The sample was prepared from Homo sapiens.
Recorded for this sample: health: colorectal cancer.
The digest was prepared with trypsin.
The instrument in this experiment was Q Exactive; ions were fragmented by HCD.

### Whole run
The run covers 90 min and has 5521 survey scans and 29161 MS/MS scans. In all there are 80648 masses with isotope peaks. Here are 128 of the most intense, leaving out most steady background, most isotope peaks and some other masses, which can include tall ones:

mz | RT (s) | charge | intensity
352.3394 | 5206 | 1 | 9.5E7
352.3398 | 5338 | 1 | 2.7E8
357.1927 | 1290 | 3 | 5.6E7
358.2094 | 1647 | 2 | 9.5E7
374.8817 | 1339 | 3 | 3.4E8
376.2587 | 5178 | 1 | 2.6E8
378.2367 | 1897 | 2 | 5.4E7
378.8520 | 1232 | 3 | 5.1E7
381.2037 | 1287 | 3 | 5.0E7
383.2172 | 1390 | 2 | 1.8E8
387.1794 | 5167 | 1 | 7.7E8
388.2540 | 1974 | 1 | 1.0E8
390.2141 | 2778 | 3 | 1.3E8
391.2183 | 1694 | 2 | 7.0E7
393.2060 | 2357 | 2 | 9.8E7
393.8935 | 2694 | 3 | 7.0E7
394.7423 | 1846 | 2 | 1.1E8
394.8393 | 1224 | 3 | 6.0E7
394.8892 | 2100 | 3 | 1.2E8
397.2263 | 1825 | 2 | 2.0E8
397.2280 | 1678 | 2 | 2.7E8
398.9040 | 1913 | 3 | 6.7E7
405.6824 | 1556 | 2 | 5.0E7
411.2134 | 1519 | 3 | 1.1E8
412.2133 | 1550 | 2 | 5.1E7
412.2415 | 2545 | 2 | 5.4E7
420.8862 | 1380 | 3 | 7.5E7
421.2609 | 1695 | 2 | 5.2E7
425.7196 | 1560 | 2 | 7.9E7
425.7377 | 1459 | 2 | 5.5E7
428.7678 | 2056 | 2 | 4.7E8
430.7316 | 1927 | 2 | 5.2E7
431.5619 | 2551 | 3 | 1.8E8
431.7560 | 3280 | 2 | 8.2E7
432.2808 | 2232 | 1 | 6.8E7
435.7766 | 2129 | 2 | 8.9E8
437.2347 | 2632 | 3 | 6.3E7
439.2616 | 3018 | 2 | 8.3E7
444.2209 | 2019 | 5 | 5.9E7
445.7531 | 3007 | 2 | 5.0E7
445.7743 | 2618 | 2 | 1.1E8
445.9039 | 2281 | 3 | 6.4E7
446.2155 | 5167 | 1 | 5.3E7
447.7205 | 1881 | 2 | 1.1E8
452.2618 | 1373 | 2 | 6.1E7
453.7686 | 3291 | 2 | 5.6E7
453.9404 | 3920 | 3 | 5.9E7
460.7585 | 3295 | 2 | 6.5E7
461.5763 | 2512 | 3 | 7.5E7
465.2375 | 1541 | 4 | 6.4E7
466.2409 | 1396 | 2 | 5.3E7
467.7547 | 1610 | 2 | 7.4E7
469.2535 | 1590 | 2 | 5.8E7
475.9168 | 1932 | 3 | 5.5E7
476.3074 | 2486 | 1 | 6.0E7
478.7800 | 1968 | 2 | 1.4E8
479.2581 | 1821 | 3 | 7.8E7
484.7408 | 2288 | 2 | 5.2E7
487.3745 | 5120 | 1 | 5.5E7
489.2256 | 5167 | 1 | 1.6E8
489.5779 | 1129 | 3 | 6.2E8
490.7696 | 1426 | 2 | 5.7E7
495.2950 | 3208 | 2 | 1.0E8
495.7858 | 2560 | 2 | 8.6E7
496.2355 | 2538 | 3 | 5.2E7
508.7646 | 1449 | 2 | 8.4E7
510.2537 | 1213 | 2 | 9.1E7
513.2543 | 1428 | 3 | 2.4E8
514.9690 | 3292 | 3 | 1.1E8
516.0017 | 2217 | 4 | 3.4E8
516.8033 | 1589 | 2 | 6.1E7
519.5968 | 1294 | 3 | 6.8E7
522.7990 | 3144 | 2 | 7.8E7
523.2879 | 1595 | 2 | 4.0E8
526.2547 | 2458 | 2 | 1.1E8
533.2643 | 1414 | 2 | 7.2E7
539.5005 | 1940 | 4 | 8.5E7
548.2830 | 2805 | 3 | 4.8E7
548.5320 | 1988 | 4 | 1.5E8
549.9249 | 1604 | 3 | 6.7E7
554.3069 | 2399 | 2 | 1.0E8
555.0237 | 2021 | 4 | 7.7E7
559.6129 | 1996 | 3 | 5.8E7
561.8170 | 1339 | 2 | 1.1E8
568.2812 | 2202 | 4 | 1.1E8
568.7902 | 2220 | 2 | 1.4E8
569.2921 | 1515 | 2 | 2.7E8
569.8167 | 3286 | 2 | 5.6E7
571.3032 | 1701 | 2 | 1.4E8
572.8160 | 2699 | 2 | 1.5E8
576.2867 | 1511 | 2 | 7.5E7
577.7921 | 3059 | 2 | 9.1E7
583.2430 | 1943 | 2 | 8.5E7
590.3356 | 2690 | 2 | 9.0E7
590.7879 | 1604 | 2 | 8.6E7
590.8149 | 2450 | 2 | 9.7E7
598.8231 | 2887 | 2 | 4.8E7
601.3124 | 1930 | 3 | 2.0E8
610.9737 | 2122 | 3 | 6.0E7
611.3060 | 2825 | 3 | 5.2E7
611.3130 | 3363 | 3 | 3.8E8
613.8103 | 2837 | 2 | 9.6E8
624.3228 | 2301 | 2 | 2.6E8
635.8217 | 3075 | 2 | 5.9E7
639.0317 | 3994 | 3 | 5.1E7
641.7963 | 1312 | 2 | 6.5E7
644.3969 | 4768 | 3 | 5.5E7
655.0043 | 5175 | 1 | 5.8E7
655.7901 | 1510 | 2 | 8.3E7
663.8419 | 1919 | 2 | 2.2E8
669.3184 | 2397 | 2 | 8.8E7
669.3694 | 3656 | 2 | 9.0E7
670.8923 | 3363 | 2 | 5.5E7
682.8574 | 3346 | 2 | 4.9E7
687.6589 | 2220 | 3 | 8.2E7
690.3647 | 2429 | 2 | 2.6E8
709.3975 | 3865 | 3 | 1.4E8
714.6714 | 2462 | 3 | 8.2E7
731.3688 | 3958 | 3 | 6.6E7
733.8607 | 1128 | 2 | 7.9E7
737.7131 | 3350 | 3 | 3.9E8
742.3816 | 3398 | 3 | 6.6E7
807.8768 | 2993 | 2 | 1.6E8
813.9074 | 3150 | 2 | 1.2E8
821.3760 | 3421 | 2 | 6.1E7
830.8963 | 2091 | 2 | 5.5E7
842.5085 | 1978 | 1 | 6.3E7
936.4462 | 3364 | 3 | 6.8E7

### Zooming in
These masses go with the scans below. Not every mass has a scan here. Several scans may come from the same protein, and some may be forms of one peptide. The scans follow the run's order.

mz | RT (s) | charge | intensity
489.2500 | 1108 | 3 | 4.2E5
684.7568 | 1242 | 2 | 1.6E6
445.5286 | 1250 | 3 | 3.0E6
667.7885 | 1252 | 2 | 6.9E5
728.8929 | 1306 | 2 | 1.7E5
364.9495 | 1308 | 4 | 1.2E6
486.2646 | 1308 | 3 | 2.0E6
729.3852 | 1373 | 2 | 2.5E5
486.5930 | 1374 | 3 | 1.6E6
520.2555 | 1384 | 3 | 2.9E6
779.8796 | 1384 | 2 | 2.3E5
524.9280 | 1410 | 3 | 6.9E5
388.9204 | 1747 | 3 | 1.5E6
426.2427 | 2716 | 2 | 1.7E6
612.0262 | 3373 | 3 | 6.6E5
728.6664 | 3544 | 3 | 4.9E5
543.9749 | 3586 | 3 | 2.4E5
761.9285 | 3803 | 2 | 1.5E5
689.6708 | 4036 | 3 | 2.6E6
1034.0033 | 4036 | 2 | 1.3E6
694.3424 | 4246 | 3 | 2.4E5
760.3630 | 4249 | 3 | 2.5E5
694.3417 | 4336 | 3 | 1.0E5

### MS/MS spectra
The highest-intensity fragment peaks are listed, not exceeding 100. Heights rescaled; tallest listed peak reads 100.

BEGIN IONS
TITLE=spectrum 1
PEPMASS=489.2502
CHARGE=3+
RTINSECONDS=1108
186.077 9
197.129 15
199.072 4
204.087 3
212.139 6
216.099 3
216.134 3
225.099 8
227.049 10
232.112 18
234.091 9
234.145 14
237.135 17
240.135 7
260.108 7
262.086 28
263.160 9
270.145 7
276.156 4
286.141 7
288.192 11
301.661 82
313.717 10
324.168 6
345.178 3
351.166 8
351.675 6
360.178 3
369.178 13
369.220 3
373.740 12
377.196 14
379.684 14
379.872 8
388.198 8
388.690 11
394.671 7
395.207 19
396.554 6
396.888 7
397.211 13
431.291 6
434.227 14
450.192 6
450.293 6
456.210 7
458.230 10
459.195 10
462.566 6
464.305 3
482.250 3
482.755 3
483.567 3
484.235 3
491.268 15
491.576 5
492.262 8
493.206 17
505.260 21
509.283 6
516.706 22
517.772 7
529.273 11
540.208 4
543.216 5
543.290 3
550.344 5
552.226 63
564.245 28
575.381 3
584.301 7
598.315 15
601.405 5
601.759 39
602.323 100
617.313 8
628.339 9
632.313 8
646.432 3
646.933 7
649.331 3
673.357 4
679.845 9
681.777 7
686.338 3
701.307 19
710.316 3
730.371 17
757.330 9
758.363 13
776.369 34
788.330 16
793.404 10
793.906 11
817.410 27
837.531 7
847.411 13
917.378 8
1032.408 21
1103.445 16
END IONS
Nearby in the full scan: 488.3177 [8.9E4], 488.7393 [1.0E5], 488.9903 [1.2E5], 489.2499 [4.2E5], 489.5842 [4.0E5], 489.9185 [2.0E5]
Top candidate: VHSAPR[Deamidated]SGAPAAESK
Match confidence: probable, 90%
From: 14 kDa phosphohistidine phosphatase (PHPT1, Q9NRX4)
Peaks accounted for:
234.145  y2
434.227  y4
505.260  y5
602.323  y6
301.661  y6++
673.357  y7
730.371  y8
817.410  y9
237.135  b2
324.168  b3
395.207  b4
492.262  b5
649.331  b6
793.404  b8
216.134  y2-H2O
345.178  y3-H2O
584.301  y6-H2O
377.196  b4-H2O
632.313  b6-NH3
360.178  b7-NH3++
776.369  b8-NH3
388.198  b8-H2O++
388.690  b8-NH3++
847.411  b9-NH3
483.567  prec-NH3+++
216.099  int. SGA
240.135  int. APA
369.178  int. PAAE
456.210  int. PAAES

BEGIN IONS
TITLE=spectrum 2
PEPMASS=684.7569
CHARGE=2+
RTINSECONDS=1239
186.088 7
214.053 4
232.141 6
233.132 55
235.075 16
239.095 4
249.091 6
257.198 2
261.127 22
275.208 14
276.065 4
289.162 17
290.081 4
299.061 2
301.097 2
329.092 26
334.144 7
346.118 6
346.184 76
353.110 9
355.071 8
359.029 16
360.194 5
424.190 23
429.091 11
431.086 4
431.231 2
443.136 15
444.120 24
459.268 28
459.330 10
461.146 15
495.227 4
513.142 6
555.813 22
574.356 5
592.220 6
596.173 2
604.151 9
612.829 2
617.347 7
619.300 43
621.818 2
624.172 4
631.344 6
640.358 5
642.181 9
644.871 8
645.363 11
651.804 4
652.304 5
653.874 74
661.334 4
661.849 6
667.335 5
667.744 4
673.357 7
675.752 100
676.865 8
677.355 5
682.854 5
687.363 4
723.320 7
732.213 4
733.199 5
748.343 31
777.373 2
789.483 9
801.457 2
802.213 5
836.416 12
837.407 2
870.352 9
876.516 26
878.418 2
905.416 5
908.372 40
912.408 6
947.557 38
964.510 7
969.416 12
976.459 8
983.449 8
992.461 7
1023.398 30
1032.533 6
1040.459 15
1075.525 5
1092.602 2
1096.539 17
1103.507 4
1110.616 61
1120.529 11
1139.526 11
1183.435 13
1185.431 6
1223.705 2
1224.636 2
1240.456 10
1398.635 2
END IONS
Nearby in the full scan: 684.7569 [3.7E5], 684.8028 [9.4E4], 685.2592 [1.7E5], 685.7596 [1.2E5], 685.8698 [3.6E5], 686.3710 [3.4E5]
Top candidate: QGC[Carbamidomethyl]DC[Carbamidomethyl]EC[Carbamidomethyl]LGGGR
Match confidence: secure, 99%
From: 14 kDa phosphohistidine phosphatase (PHPT1, Q9NRX4)
Peaks accounted for:
232.141  y2
289.162  y3
346.184  y4
459.268  y5
619.300  y6
748.343  y7
908.372  y8
1023.398  y9
1183.435  y10
592.220  y10++
1240.456  y11
186.088  b2
346.118  b3
461.146  b4
329.092  b3-NH3
443.136  b4-H2O
444.120  b4-NH3
604.151  b5-NH3
732.213  b6-H2O
733.199  b6-NH3
675.752  prec-H2O++
Likely interfering peptide: TM[Oxidation]QNTSDLDTAR (2+, m/z 684.80): b2 249.091, y7 777.373, y8 878.418, y9 992.461, y10 1120.529

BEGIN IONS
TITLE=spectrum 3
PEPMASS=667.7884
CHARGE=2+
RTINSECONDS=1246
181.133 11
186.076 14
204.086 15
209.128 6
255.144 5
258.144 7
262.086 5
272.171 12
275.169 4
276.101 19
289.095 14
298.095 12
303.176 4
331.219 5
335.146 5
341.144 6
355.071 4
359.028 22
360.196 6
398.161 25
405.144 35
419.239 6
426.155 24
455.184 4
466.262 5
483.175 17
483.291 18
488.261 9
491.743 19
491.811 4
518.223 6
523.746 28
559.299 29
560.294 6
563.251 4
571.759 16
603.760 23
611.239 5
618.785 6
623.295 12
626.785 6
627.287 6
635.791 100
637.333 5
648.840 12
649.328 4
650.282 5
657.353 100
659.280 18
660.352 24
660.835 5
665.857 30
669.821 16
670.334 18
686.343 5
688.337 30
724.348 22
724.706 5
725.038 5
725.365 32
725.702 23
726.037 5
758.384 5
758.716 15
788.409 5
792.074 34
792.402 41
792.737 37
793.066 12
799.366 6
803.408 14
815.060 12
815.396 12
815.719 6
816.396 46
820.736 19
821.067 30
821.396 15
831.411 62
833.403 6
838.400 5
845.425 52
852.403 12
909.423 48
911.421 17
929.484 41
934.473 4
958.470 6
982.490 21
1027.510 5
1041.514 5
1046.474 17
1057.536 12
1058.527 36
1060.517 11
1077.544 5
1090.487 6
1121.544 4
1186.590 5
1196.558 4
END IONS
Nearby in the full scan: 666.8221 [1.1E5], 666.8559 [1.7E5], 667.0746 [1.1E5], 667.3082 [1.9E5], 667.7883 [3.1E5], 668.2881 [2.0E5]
Top candidate: GAC[Carbamidomethyl]HGQTGM[Oxidation]FPR
Match confidence: secure, 99%
From: Growth factor receptor-bound protein 2 (GRB2, P62993)
Peaks accounted for:
272.171  y2
419.239  y3
623.295  y5
724.348  y6
852.403  y7
909.423  y8
1046.474  y9
523.746  y9++
603.760  y10++
289.095  b3
426.155  b4
483.175  b5
611.239  b6
255.144  y2-NH3
559.299  y5-CH4SO
845.425  y8-CH4SO
982.490  y9-CH4SO
491.743  y9-CH4SO++
571.759  y10-CH4SO++
398.161  a4
455.184  a5
635.791  prec-CH4SO++
659.280  prec-NH3++

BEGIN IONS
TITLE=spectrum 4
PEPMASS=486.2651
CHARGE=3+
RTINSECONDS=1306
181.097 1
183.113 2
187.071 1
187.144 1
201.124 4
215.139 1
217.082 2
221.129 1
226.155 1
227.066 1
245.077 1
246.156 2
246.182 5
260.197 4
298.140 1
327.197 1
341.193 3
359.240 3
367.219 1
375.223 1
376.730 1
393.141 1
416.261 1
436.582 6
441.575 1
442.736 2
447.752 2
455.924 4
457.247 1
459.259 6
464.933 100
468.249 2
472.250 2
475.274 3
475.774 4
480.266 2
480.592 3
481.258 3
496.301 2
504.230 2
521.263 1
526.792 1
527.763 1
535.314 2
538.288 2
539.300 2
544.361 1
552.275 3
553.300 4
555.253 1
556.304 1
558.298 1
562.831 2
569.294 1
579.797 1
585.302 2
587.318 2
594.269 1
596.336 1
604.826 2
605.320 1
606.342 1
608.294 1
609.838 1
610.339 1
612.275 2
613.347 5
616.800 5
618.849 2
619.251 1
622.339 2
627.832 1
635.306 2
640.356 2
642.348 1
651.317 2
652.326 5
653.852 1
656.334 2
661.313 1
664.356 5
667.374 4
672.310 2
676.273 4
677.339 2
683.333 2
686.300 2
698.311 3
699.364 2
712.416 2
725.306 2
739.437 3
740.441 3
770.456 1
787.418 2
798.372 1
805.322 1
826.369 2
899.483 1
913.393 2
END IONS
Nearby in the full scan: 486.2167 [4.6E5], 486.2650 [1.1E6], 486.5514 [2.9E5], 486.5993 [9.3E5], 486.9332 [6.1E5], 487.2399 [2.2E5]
Top candidate: RARPAEVGGM[Oxidation]QLR
Match confidence: probable, 90%
From: Deoxyuridine 5'-triphosphate nucleotidohydrolase, mitochondrial (DUT, P33316)
Peaks accounted for:
416.261  y3
677.339  y6
341.193  b6++
447.752  b9++
521.263  b10++
585.302  b11++
367.219  b3-NH3
535.314  b5-NH3
664.356  b6-NH3
464.933  prec-CH4SO+++
480.266  prec-H2O+++
480.592  prec-NH3+++

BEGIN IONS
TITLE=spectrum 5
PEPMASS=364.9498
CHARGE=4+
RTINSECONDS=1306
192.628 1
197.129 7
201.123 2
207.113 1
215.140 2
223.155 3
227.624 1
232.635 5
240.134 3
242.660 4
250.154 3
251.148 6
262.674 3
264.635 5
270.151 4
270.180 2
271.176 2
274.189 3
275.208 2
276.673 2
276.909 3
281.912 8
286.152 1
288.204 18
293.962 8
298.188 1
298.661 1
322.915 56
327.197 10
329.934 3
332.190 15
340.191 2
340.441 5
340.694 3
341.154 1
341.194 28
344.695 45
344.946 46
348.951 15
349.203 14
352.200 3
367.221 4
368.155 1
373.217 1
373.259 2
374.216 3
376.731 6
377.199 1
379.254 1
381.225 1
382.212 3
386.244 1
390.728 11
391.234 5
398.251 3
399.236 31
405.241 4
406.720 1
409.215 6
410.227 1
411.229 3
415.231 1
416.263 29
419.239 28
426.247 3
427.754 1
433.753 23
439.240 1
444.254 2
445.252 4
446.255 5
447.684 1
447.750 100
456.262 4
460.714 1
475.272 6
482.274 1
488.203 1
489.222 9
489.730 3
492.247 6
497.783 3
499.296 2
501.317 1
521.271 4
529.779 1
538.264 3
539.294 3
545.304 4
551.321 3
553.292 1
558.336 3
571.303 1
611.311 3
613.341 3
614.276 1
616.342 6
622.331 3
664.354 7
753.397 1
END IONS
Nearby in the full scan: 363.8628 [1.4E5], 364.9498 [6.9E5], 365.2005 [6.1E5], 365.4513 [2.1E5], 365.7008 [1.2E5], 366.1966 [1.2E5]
Same neutral mass as scan 4, at another charge and at about the same time. The peaks in common include scan 4's b6++, b9++, b10++ and y3.
Top candidate: RARPAEVGGM[Oxidation]QLR
Match confidence: secure, 99%
From: Deoxyuridine 5'-triphosphate nucleotidohydrolase, mitochondrial (DUT, P33316)
Peaks accounted for:
288.204  y2
416.263  y3
192.628  b3++
276.673  b5++
341.194  b6++
390.728  b7++
419.239  b8++
447.750  b9++
521.271  b10++
271.176  y2-NH3
398.251  y3-H2O
399.236  y3-NH3
613.341  y6-CH4SO
367.221  b3-NH3
664.354  b6-NH3
332.190  b6-H2O++
382.212  b7-NH3++
439.240  b9-NH3++
348.951  prec-CH4SO++++
349.203  prec-CH4SO++++ 13C

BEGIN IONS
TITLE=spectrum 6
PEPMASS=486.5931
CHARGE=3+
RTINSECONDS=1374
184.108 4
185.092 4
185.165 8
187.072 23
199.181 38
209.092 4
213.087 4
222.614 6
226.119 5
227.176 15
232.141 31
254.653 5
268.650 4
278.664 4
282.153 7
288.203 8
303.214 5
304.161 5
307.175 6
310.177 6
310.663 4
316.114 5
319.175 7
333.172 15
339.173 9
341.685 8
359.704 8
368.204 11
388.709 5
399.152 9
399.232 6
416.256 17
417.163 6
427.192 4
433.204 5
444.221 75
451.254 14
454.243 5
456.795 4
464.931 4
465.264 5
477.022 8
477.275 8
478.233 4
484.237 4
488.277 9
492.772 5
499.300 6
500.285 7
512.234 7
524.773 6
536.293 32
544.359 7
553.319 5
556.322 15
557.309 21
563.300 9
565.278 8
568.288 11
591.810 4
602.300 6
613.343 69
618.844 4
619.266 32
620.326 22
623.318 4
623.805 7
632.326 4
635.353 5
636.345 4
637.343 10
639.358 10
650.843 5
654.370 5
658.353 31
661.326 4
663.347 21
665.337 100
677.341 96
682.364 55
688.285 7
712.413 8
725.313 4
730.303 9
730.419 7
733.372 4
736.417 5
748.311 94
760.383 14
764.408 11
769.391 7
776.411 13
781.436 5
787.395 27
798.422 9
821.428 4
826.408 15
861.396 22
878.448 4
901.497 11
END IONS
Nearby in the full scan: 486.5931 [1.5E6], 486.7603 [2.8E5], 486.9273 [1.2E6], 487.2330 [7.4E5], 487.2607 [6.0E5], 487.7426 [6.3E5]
Relative to scan 4, this peptide measures about 0.98 Da heavier. Shared peaks include scan 4's y3 and y6. Moved by the same mass, divided by the ion's charge: that scan's b6++ to 341.685.
Top candidate: R[Deamidated]ARPAEVGGM[Oxidation]QLR
Match confidence: probable, 90%
From: Deoxyuridine 5'-triphosphate nucleotidohydrolase, mitochondrial (DUT, P33316)
Peaks accounted for:
288.203  y2
416.256  y3
563.300  y4
282.153  y4++
620.326  y5
310.663  y5++
677.341  y6
339.173  y6++
776.411  y7
388.709  y7++
650.843  y12++
553.319  b5
682.364  b6
341.685  b6++
781.436  b7
399.232  y3-NH3
499.300  y4-CH4SO
556.322  y5-CH4SO
278.664  y5-CH4SO++
613.343  y6-CH4SO
307.175  y6-CH4SO++
712.413  y7-CH4SO
444.221  y8-H2O++
618.844  y12-CH4SO++
368.204  b3-NH3
536.293  b5-NH3
268.650  b5-NH3++
665.337  b6-NH3
333.172  b6-NH3++
764.408  b7-NH3
821.428  b8-NH3
878.448  b9-NH3
654.370  a6
465.264  prec-CH4SO+++
454.243  int. RPAE

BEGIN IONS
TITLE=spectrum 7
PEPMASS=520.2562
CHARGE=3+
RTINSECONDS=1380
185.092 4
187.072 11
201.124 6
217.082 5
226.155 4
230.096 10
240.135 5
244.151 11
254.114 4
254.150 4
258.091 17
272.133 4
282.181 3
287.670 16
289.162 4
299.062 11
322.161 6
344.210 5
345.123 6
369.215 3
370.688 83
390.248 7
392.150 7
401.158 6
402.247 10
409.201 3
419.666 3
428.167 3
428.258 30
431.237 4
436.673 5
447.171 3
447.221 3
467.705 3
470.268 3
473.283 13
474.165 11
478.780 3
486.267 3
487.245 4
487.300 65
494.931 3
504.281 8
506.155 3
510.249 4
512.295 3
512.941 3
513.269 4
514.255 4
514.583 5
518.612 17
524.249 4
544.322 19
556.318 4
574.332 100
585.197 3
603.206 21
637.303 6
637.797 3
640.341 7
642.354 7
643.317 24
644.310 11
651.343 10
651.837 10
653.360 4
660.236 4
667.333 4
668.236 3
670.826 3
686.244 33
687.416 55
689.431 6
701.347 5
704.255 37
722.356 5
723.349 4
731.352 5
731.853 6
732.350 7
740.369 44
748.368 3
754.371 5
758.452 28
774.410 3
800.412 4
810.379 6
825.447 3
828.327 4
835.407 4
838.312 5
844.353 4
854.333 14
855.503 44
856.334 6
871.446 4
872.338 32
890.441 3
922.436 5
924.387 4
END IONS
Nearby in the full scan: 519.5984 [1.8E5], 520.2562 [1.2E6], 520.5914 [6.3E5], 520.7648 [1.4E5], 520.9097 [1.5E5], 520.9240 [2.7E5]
Top candidate: PC[Carbamidomethyl]SEETPAISPSKR
Match confidence: secure, 99%
From: a variant or close relative of Deoxyuridine 5'-triphosphate nucleotidohydrolase, mitochondrial (DUT, P33316)
Peaks accounted for:
390.248  y3
487.300  y4
244.151  y4++
574.332  y5
287.670  y5++
687.416  y6
344.210  y6++
758.452  y7
855.503  y8
428.258  y8++
478.780  y9++
651.343  y12++
731.352  y13++
258.091  b2
345.123  b3
474.165  b4
603.206  b5
704.255  b6
872.338  b8
470.268  y4-NH3
556.318  y5-H2O
722.356  y13-H2O++
585.197  b5-H2O
686.244  b6-H2O
854.333  b8-H2O
230.096  a2
844.353  a8
514.255  prec-H2O+++
514.583  prec-NH3+++
185.092  int. SP
201.124  int. IS
217.082  int. SE
282.181  int. PAI
369.215  int. PAIS
447.171  int. SEET
506.155  int. C[Carbamidomethyl]SEE
731.853  y13++ 13C
732.350  y13++ 13C2

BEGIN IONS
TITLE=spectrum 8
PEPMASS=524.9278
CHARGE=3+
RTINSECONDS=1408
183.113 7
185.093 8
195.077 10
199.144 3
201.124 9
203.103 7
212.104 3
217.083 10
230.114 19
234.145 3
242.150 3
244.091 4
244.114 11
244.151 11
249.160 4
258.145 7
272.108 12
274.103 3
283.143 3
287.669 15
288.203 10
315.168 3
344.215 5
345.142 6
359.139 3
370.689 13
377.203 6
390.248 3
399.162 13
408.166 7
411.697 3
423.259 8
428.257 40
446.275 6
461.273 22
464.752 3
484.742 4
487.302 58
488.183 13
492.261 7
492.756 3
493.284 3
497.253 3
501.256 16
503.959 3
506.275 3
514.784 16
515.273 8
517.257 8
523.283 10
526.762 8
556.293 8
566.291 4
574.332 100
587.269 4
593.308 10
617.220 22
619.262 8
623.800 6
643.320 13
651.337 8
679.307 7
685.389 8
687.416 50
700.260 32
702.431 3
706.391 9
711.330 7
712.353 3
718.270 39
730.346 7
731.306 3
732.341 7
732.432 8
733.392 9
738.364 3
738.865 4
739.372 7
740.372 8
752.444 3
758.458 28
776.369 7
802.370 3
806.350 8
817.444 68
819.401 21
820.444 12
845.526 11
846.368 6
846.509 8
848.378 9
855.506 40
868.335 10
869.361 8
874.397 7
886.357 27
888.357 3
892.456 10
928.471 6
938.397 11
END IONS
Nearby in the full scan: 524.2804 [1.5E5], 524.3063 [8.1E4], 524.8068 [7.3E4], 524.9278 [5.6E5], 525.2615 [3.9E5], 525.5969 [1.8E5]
Relative to scan 7, this peptide measures about 14.01 Da heavier. Recurring here: scan 7's y5, y5++, y6, y6++, y7, y8, y8++ and y12++. Shifted by that mass: that scan's b2 to 272.108, b3 to 359.139, b4 to 488.183, b5 to 617.220, b6 to 718.270.
Top candidate: PC[Propionamide]SEETPAISPSKR
Match confidence: probable, 90%
From: a variant or close relative of Deoxyuridine 5'-triphosphate nucleotidohydrolase, mitochondrial (DUT, P33316)
Peaks accounted for:
390.248  y3
487.302  y4
244.151  y4++
574.332  y5
287.669  y5++
687.416  y6
344.215  y6++
758.458  y7
855.506  y8
428.257  y8++
651.337  y12++
738.364  y13++
272.108  b2
359.139  b3
488.183  b4
617.220  b5
718.270  b6
886.357  b8
700.260  b6-H2O
244.114  a2
183.113  int. IS-H2O
185.093  int. SP
201.124  int. IS
217.083  int. SE
738.865  y13++ 13C

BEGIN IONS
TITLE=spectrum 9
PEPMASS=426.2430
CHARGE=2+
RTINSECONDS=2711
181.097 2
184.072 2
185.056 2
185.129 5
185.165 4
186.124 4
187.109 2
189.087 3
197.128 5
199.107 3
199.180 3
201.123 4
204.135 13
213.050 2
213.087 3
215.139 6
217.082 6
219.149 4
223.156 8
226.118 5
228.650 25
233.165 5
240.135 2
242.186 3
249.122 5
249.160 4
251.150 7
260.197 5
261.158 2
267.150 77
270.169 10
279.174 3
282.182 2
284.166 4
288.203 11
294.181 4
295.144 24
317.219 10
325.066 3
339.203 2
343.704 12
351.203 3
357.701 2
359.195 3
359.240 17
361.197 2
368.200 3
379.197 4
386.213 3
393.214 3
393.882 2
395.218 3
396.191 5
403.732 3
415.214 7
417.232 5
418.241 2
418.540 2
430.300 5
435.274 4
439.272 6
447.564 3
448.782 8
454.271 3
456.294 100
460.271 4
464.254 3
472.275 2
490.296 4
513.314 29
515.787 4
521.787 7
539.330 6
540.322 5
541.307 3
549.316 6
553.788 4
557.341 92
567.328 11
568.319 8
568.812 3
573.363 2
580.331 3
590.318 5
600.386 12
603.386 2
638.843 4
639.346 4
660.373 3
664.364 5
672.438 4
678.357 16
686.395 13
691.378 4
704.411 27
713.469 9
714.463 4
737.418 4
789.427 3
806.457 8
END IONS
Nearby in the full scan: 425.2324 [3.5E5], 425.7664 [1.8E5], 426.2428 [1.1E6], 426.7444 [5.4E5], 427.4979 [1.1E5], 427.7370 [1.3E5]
Top candidate: FFTPAIR
Match confidence: secure, 98%
From: Ribonuclease H2 subunit C (RNASEH2C, Q8TDP1)
Peaks accounted for:
288.203  y2
359.240  y3
456.294  y4
228.650  y4++
557.341  y5
279.174  y5++
704.411  y6
295.144  b2
396.191  b3
439.272  y4-NH3
539.330  y5-H2O
270.169  y5-H2O++
686.395  y6-H2O
343.704  y6-H2O++
267.150  a2
368.200  a3
181.097  int. TP-H2O
185.129  int. AI
199.107  int. TP
249.122  int. FT
282.182  int. PAI

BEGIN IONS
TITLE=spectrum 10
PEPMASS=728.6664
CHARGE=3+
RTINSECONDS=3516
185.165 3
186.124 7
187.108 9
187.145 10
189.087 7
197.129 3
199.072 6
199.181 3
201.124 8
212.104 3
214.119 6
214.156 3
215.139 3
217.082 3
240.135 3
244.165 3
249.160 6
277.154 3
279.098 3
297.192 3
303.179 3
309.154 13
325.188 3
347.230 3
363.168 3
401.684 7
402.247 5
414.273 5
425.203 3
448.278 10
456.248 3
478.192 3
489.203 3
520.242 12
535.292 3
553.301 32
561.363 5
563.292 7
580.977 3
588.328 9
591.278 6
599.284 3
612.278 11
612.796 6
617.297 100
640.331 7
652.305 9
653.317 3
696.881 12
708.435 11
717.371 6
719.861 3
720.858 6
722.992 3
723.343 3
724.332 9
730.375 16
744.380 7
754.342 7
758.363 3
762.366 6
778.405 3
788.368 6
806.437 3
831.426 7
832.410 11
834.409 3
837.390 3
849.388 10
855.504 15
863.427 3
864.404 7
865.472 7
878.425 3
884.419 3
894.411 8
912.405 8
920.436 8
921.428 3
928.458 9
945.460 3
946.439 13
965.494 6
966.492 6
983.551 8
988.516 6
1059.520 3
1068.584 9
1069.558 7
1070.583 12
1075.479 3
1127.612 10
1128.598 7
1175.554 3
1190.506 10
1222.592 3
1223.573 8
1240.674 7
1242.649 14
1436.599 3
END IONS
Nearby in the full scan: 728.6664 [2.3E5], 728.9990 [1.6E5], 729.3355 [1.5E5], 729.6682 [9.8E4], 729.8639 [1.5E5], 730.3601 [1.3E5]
Top candidate: AAGYDLYSAYDYTIPPM[Oxidation]EK
Match confidence: secure, 99%
From: Deoxyuridine 5'-triphosphate nucleotidohydrolase, mitochondrial (DUT, P33316)
Peaks accounted for:
520.242  y4
617.297  y5
309.154  y5++
730.375  y6
831.426  y7
363.168  b4
478.192  b5
591.278  b6
754.342  b7
912.405  b9
1075.479  b10
1190.506  b11
456.248  y4-CH4SO
553.301  y5-CH4SO
599.284  y5-H2O
277.154  y5-CH4SO++
788.368  y13-H2O++
894.411  b9-H2O
1436.599  b13-H2O
884.419  a9
722.992  prec-NH3+++

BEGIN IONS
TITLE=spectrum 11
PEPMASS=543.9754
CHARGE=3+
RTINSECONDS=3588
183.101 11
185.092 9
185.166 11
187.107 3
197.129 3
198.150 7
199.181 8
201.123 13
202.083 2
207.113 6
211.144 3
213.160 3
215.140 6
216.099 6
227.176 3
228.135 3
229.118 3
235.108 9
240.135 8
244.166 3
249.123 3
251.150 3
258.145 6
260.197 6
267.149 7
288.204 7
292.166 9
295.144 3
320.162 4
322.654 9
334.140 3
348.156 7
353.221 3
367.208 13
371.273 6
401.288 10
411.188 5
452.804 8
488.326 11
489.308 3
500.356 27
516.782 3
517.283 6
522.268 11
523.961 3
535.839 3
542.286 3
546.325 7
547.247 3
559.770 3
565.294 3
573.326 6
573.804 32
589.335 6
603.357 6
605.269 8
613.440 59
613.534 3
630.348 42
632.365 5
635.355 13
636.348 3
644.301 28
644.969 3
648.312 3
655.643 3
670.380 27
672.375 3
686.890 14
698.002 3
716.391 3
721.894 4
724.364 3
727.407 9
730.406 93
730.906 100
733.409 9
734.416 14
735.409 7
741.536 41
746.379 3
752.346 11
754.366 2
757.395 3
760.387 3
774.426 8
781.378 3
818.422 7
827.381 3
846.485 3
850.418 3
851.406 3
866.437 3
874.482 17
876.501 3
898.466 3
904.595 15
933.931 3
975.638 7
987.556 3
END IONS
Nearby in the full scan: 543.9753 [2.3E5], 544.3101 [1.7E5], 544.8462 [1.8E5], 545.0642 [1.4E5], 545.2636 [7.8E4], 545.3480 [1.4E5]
Top candidate: AVSLINAIDTGRFPR
Match confidence: secure, 99%
From: COMM domain-containing protein 10 (COMMD10, Q9Y6G5)
Peaks accounted for:
632.365  y5
733.409  y6
367.208  y6++
516.782  y9++
573.804  y10++
630.348  y11++
686.890  y12++
730.406  y13++
258.145  b3
716.391  y6-NH3
565.294  y10-NH3++
721.894  y13-NH3++
240.135  b3-H2O
353.221  b4-H2O
730.906  y13++ 13C

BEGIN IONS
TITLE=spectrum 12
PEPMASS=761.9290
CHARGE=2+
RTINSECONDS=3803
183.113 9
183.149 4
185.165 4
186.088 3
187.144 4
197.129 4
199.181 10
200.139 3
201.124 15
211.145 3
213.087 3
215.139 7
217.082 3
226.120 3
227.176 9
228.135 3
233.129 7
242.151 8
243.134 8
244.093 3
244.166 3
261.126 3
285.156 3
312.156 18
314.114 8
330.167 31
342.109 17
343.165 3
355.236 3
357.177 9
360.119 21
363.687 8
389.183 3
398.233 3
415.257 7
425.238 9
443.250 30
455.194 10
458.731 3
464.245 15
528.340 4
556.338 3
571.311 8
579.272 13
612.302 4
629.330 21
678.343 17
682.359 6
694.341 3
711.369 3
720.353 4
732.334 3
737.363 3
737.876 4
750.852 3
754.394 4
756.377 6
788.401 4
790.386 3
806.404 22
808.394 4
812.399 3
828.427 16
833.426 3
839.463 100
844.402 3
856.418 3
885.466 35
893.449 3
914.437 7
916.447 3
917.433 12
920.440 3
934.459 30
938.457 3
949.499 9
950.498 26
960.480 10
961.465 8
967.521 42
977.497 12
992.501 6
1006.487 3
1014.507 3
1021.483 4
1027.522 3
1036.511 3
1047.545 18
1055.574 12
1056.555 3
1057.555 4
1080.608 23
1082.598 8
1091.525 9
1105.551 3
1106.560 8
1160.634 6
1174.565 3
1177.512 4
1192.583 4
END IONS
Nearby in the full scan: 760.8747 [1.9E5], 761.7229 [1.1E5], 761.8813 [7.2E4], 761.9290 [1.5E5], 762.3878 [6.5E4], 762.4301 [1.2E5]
Top candidate: LSELIQPLPLERD
Match confidence: secure, 99%
From: Kallikrein-6 (KLK6, Q92876)
Peaks accounted for:
629.330  y5
839.463  y7
967.521  y8
1080.608  y9
201.124  b2
330.167  b3
443.250  b4
556.338  b5
612.302  y5-NH3
950.498  y8-NH3
183.113  b2-H2O
312.156  b3-H2O
425.238  b4-H2O
415.257  a4
528.340  a5
355.236  int. LIQ

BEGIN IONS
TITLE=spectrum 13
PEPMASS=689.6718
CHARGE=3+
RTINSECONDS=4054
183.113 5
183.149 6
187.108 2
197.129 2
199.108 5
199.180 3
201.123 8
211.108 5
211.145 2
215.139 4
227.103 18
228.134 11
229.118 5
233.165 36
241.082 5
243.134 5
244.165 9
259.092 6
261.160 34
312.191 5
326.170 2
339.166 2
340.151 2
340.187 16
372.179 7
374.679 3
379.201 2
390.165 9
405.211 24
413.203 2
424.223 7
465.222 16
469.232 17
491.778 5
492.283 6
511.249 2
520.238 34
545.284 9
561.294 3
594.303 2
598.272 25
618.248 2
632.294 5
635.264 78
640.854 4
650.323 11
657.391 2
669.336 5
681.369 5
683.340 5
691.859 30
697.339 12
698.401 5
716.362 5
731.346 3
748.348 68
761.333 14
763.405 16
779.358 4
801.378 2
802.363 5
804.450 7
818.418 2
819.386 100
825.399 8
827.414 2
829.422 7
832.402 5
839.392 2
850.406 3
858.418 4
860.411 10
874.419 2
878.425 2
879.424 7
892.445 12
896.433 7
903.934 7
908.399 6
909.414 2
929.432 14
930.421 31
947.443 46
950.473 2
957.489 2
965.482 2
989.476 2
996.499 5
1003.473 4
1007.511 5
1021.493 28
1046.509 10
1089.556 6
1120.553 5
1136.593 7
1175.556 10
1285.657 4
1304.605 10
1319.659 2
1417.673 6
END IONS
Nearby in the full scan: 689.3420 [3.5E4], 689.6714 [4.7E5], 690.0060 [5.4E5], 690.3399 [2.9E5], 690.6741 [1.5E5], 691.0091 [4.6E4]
Top candidate: IFYPEIEEVQALDDTER
Match confidence: secure, 99%
From: Deoxyuridine 5'-triphosphate nucleotidohydrolase, mitochondrial (DUT, P33316)
Peaks accounted for:
405.211  y3
520.238  y4
635.264  y5
748.348  y6
374.679  y6++
819.386  y7
947.443  y8
1046.509  y9
1175.556  y10
1304.605  y11
1417.673  y12
903.934  y15++
261.160  b2
424.223  b3
650.323  b5
763.405  b6
892.445  b7
1021.493  b8
1120.553  b9
1319.659  b11
801.378  y7-H2O
802.363  y7-NH3
929.432  y8-H2O
930.421  y8-NH3
465.222  y8-H2O++
1003.473  b8-H2O
233.165  a2
199.108  int. PE-CO
201.123  int. EV-CO
211.108  int. EV-H2O
215.139  int. EI-CO
227.103  int. PE
228.134  int. VQ
229.118  int. EV
241.082  int. EE-H2O
243.134  int. EI
259.092  int. EE
340.187  int. PEI
372.179  int. EIE
390.165  int. YPE
469.232  int. PEIE
598.272  int. PEIEE
697.339  int. PEIEEV

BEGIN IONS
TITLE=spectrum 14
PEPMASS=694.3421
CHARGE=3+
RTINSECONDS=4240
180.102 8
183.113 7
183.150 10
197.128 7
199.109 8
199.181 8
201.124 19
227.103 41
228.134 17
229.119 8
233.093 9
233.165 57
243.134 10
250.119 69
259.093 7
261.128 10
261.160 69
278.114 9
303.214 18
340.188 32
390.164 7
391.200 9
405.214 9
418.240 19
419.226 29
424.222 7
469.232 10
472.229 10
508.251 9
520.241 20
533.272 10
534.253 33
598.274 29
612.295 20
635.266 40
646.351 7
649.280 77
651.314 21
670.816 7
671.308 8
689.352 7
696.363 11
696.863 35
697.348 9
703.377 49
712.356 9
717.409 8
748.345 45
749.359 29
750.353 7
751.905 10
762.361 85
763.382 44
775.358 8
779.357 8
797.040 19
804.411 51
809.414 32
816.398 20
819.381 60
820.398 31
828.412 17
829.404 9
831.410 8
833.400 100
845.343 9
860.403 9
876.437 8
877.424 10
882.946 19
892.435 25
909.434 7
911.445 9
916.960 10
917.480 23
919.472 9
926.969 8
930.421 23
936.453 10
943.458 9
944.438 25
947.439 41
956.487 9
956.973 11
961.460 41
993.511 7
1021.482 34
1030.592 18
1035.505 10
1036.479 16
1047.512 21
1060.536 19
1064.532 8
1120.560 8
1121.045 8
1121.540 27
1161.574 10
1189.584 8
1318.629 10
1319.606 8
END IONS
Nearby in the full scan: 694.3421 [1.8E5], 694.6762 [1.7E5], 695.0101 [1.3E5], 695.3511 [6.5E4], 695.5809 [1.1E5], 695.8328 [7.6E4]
Top candidate: not identified

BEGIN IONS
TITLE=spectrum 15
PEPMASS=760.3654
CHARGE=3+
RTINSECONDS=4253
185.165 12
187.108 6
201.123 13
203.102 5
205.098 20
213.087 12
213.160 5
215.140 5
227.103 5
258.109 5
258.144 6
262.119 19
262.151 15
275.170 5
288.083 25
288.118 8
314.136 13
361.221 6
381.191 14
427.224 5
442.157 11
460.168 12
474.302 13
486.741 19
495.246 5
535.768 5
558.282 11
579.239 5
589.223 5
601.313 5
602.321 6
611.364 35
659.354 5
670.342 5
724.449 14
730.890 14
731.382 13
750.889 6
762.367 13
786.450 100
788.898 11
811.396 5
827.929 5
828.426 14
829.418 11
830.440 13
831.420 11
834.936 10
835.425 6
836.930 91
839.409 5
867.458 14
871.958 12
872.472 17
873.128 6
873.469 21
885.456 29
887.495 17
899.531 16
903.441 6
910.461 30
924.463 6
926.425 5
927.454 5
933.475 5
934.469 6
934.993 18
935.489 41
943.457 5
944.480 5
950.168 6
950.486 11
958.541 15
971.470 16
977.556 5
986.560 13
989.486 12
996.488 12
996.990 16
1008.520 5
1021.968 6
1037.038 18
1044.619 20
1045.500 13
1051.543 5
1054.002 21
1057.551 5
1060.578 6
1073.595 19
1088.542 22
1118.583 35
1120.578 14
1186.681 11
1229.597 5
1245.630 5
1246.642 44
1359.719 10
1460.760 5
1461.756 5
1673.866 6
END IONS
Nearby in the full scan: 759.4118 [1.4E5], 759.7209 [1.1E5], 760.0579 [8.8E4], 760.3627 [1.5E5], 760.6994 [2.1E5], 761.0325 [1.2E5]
Top candidate: TADGDFPDTIQC[Carbamidomethyl]AYIHLVSR
Match confidence: secure, 99%
From: Kallikrein-6 (KLK6, Q92876)
Peaks accounted for:
262.151  y2
361.221  y3
474.302  y4
611.364  y5
724.449  y6
958.541  y8
1118.583  y9
1246.642  y10
1359.719  y11
1460.760  y12
730.890  y12++
836.930  y14++
910.461  y15++
996.488  y17++
1054.002  y18++
288.118  b3
460.168  b5
1229.597  y10-NH3
827.929  y14-H2O++
828.426  y14-NH3++
1045.500  y18-NH3++
442.157  b5-H2O
589.223  b6-H2O
288.083  int. DGD
314.136  int. PDT
996.990  y17++ 13C
1461.756  y12 13C

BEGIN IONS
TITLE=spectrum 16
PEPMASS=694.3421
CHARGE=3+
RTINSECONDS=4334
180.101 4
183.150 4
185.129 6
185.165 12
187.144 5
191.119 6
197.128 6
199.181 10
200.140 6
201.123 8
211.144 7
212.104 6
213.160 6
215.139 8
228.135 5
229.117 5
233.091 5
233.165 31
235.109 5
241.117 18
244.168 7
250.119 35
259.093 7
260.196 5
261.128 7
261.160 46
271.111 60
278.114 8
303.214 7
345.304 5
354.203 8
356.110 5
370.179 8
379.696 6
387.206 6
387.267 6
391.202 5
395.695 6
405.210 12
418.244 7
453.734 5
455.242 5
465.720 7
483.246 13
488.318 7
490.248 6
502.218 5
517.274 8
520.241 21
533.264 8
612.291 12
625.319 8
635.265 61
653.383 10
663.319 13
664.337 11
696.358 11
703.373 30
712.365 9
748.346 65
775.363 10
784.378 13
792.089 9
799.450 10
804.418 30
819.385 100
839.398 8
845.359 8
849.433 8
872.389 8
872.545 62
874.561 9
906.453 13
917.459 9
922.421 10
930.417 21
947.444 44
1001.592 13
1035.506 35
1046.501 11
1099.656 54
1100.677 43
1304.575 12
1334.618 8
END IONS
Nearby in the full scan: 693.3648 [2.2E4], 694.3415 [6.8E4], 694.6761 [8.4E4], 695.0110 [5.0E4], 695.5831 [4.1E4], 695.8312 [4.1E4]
Compared with scan 13, the neutral mass is about 14.01 Da heavier. Shared peaks include that scan's b2, y3, y4, y5, y6, y7, y8 and y9. Moved by the same mass: that scan's b5 to 664.337, b7 to 906.453, b8 to 1035.506.
Top candidate: IFYPE[Methyl]IEEVQALDDTER
Match confidence: favoured, 75%
Other candidates: IFYPEIE[Methyl]EVQALDDTER [outside chance, 10%]
These differ only in where the modification sits.
From: Deoxyuridine 5'-triphosphate nucleotidohydrolase, mitochondrial (DUT, P33316)
Peaks accounted for (best match):
405.210  y3
520.241  y4
635.265  y5
748.346  y6
819.385  y7
947.444  y8
1046.501  y9
1304.575  y11
261.160  b2
664.337  b5
906.453  b7
1035.506  b8
387.206  y3-H2O
502.218  y4-H2O
930.417  y8-NH3
465.720  y8-NH3++
233.165  a2
354.203  int. PE[Methyl]I
483.246  int. PE[Methyl]IE
612.291  int. PE[Methyl]IEE

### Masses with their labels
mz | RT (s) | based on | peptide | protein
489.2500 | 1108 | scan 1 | VHSAPR[Deamidated]SGAPAAESK | PHPT1
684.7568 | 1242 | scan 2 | QGC[Carbamidomethyl]DC[Carbamidomethyl]EC[Carbamidomethyl]LGGGR | PHPT1
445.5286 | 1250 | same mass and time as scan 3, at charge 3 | GAC[Carbamidomethyl]HGQTGM[Oxidation]FPR | GRB2
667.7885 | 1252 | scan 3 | GAC[Carbamidomethyl]HGQTGM[Oxidation]FPR | GRB2
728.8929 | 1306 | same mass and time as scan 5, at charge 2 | RARPAEVGGM[Oxidation]QLR | DUT
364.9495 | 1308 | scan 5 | RARPAEVGGM[Oxidation]QLR | DUT
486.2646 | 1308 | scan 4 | RARPAEVGGM[Oxidation]QLR | DUT
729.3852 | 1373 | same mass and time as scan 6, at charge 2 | R[Deamidated]ARPAEVGGM[Oxidation]QLR | DUT
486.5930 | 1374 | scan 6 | R[Deamidated]ARPAEVGGM[Oxidation]QLR | DUT
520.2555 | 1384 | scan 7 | PC[Carbamidomethyl]SEETPAISPSKR | a variant or close relative of DUT
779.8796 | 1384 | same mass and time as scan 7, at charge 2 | PC[Carbamidomethyl]SEETPAISPSKR | a variant or close relative of DUT
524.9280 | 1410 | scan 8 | PC[Propionamide]SEETPAISPSKR | a variant or close relative of DUT
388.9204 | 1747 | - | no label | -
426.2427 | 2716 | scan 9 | FFTPAIR | RNASEH2C
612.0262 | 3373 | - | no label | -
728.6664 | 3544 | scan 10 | AAGYDLYSAYDYTIPPM[Oxidation]EK | DUT
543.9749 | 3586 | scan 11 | AVSLINAIDTGRFPR | COMMD10
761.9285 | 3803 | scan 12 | LSELIQPLPLERD | KLK6
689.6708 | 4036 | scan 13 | IFYPEIEEVQALDDTER | DUT
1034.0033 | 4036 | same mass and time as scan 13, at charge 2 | IFYPEIEEVQALDDTER | DUT
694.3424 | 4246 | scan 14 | no label | -
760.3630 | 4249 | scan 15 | TADGDFPDTIQC[Carbamidomethyl]AYIHLVSR | KLK6
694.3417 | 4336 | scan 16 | IFYPE[Methyl]IEEVQALDDTER (site uncertain) | DUT

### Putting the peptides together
- Scans 1 and 2: 2 peptides of 14 kDa phosphohistidine phosphatase (PHPT1, Q9NRX4). These scans cover residues 27-41 and 67-78 of its 125 residues.
- Scans 4, 5, 6, 7, 8, 10, 13 and 16: 4 peptides of Deoxyuridine 5'-triphosphate nucleotidohydrolase, mitochondrial (DUT, P33316) or of its close relatives.
- Scans 12 and 15: 2 peptides of Kallikrein-6 (KLK6, Q92876). These scans cover residues 118-130 and 146-165 of its 244 residues.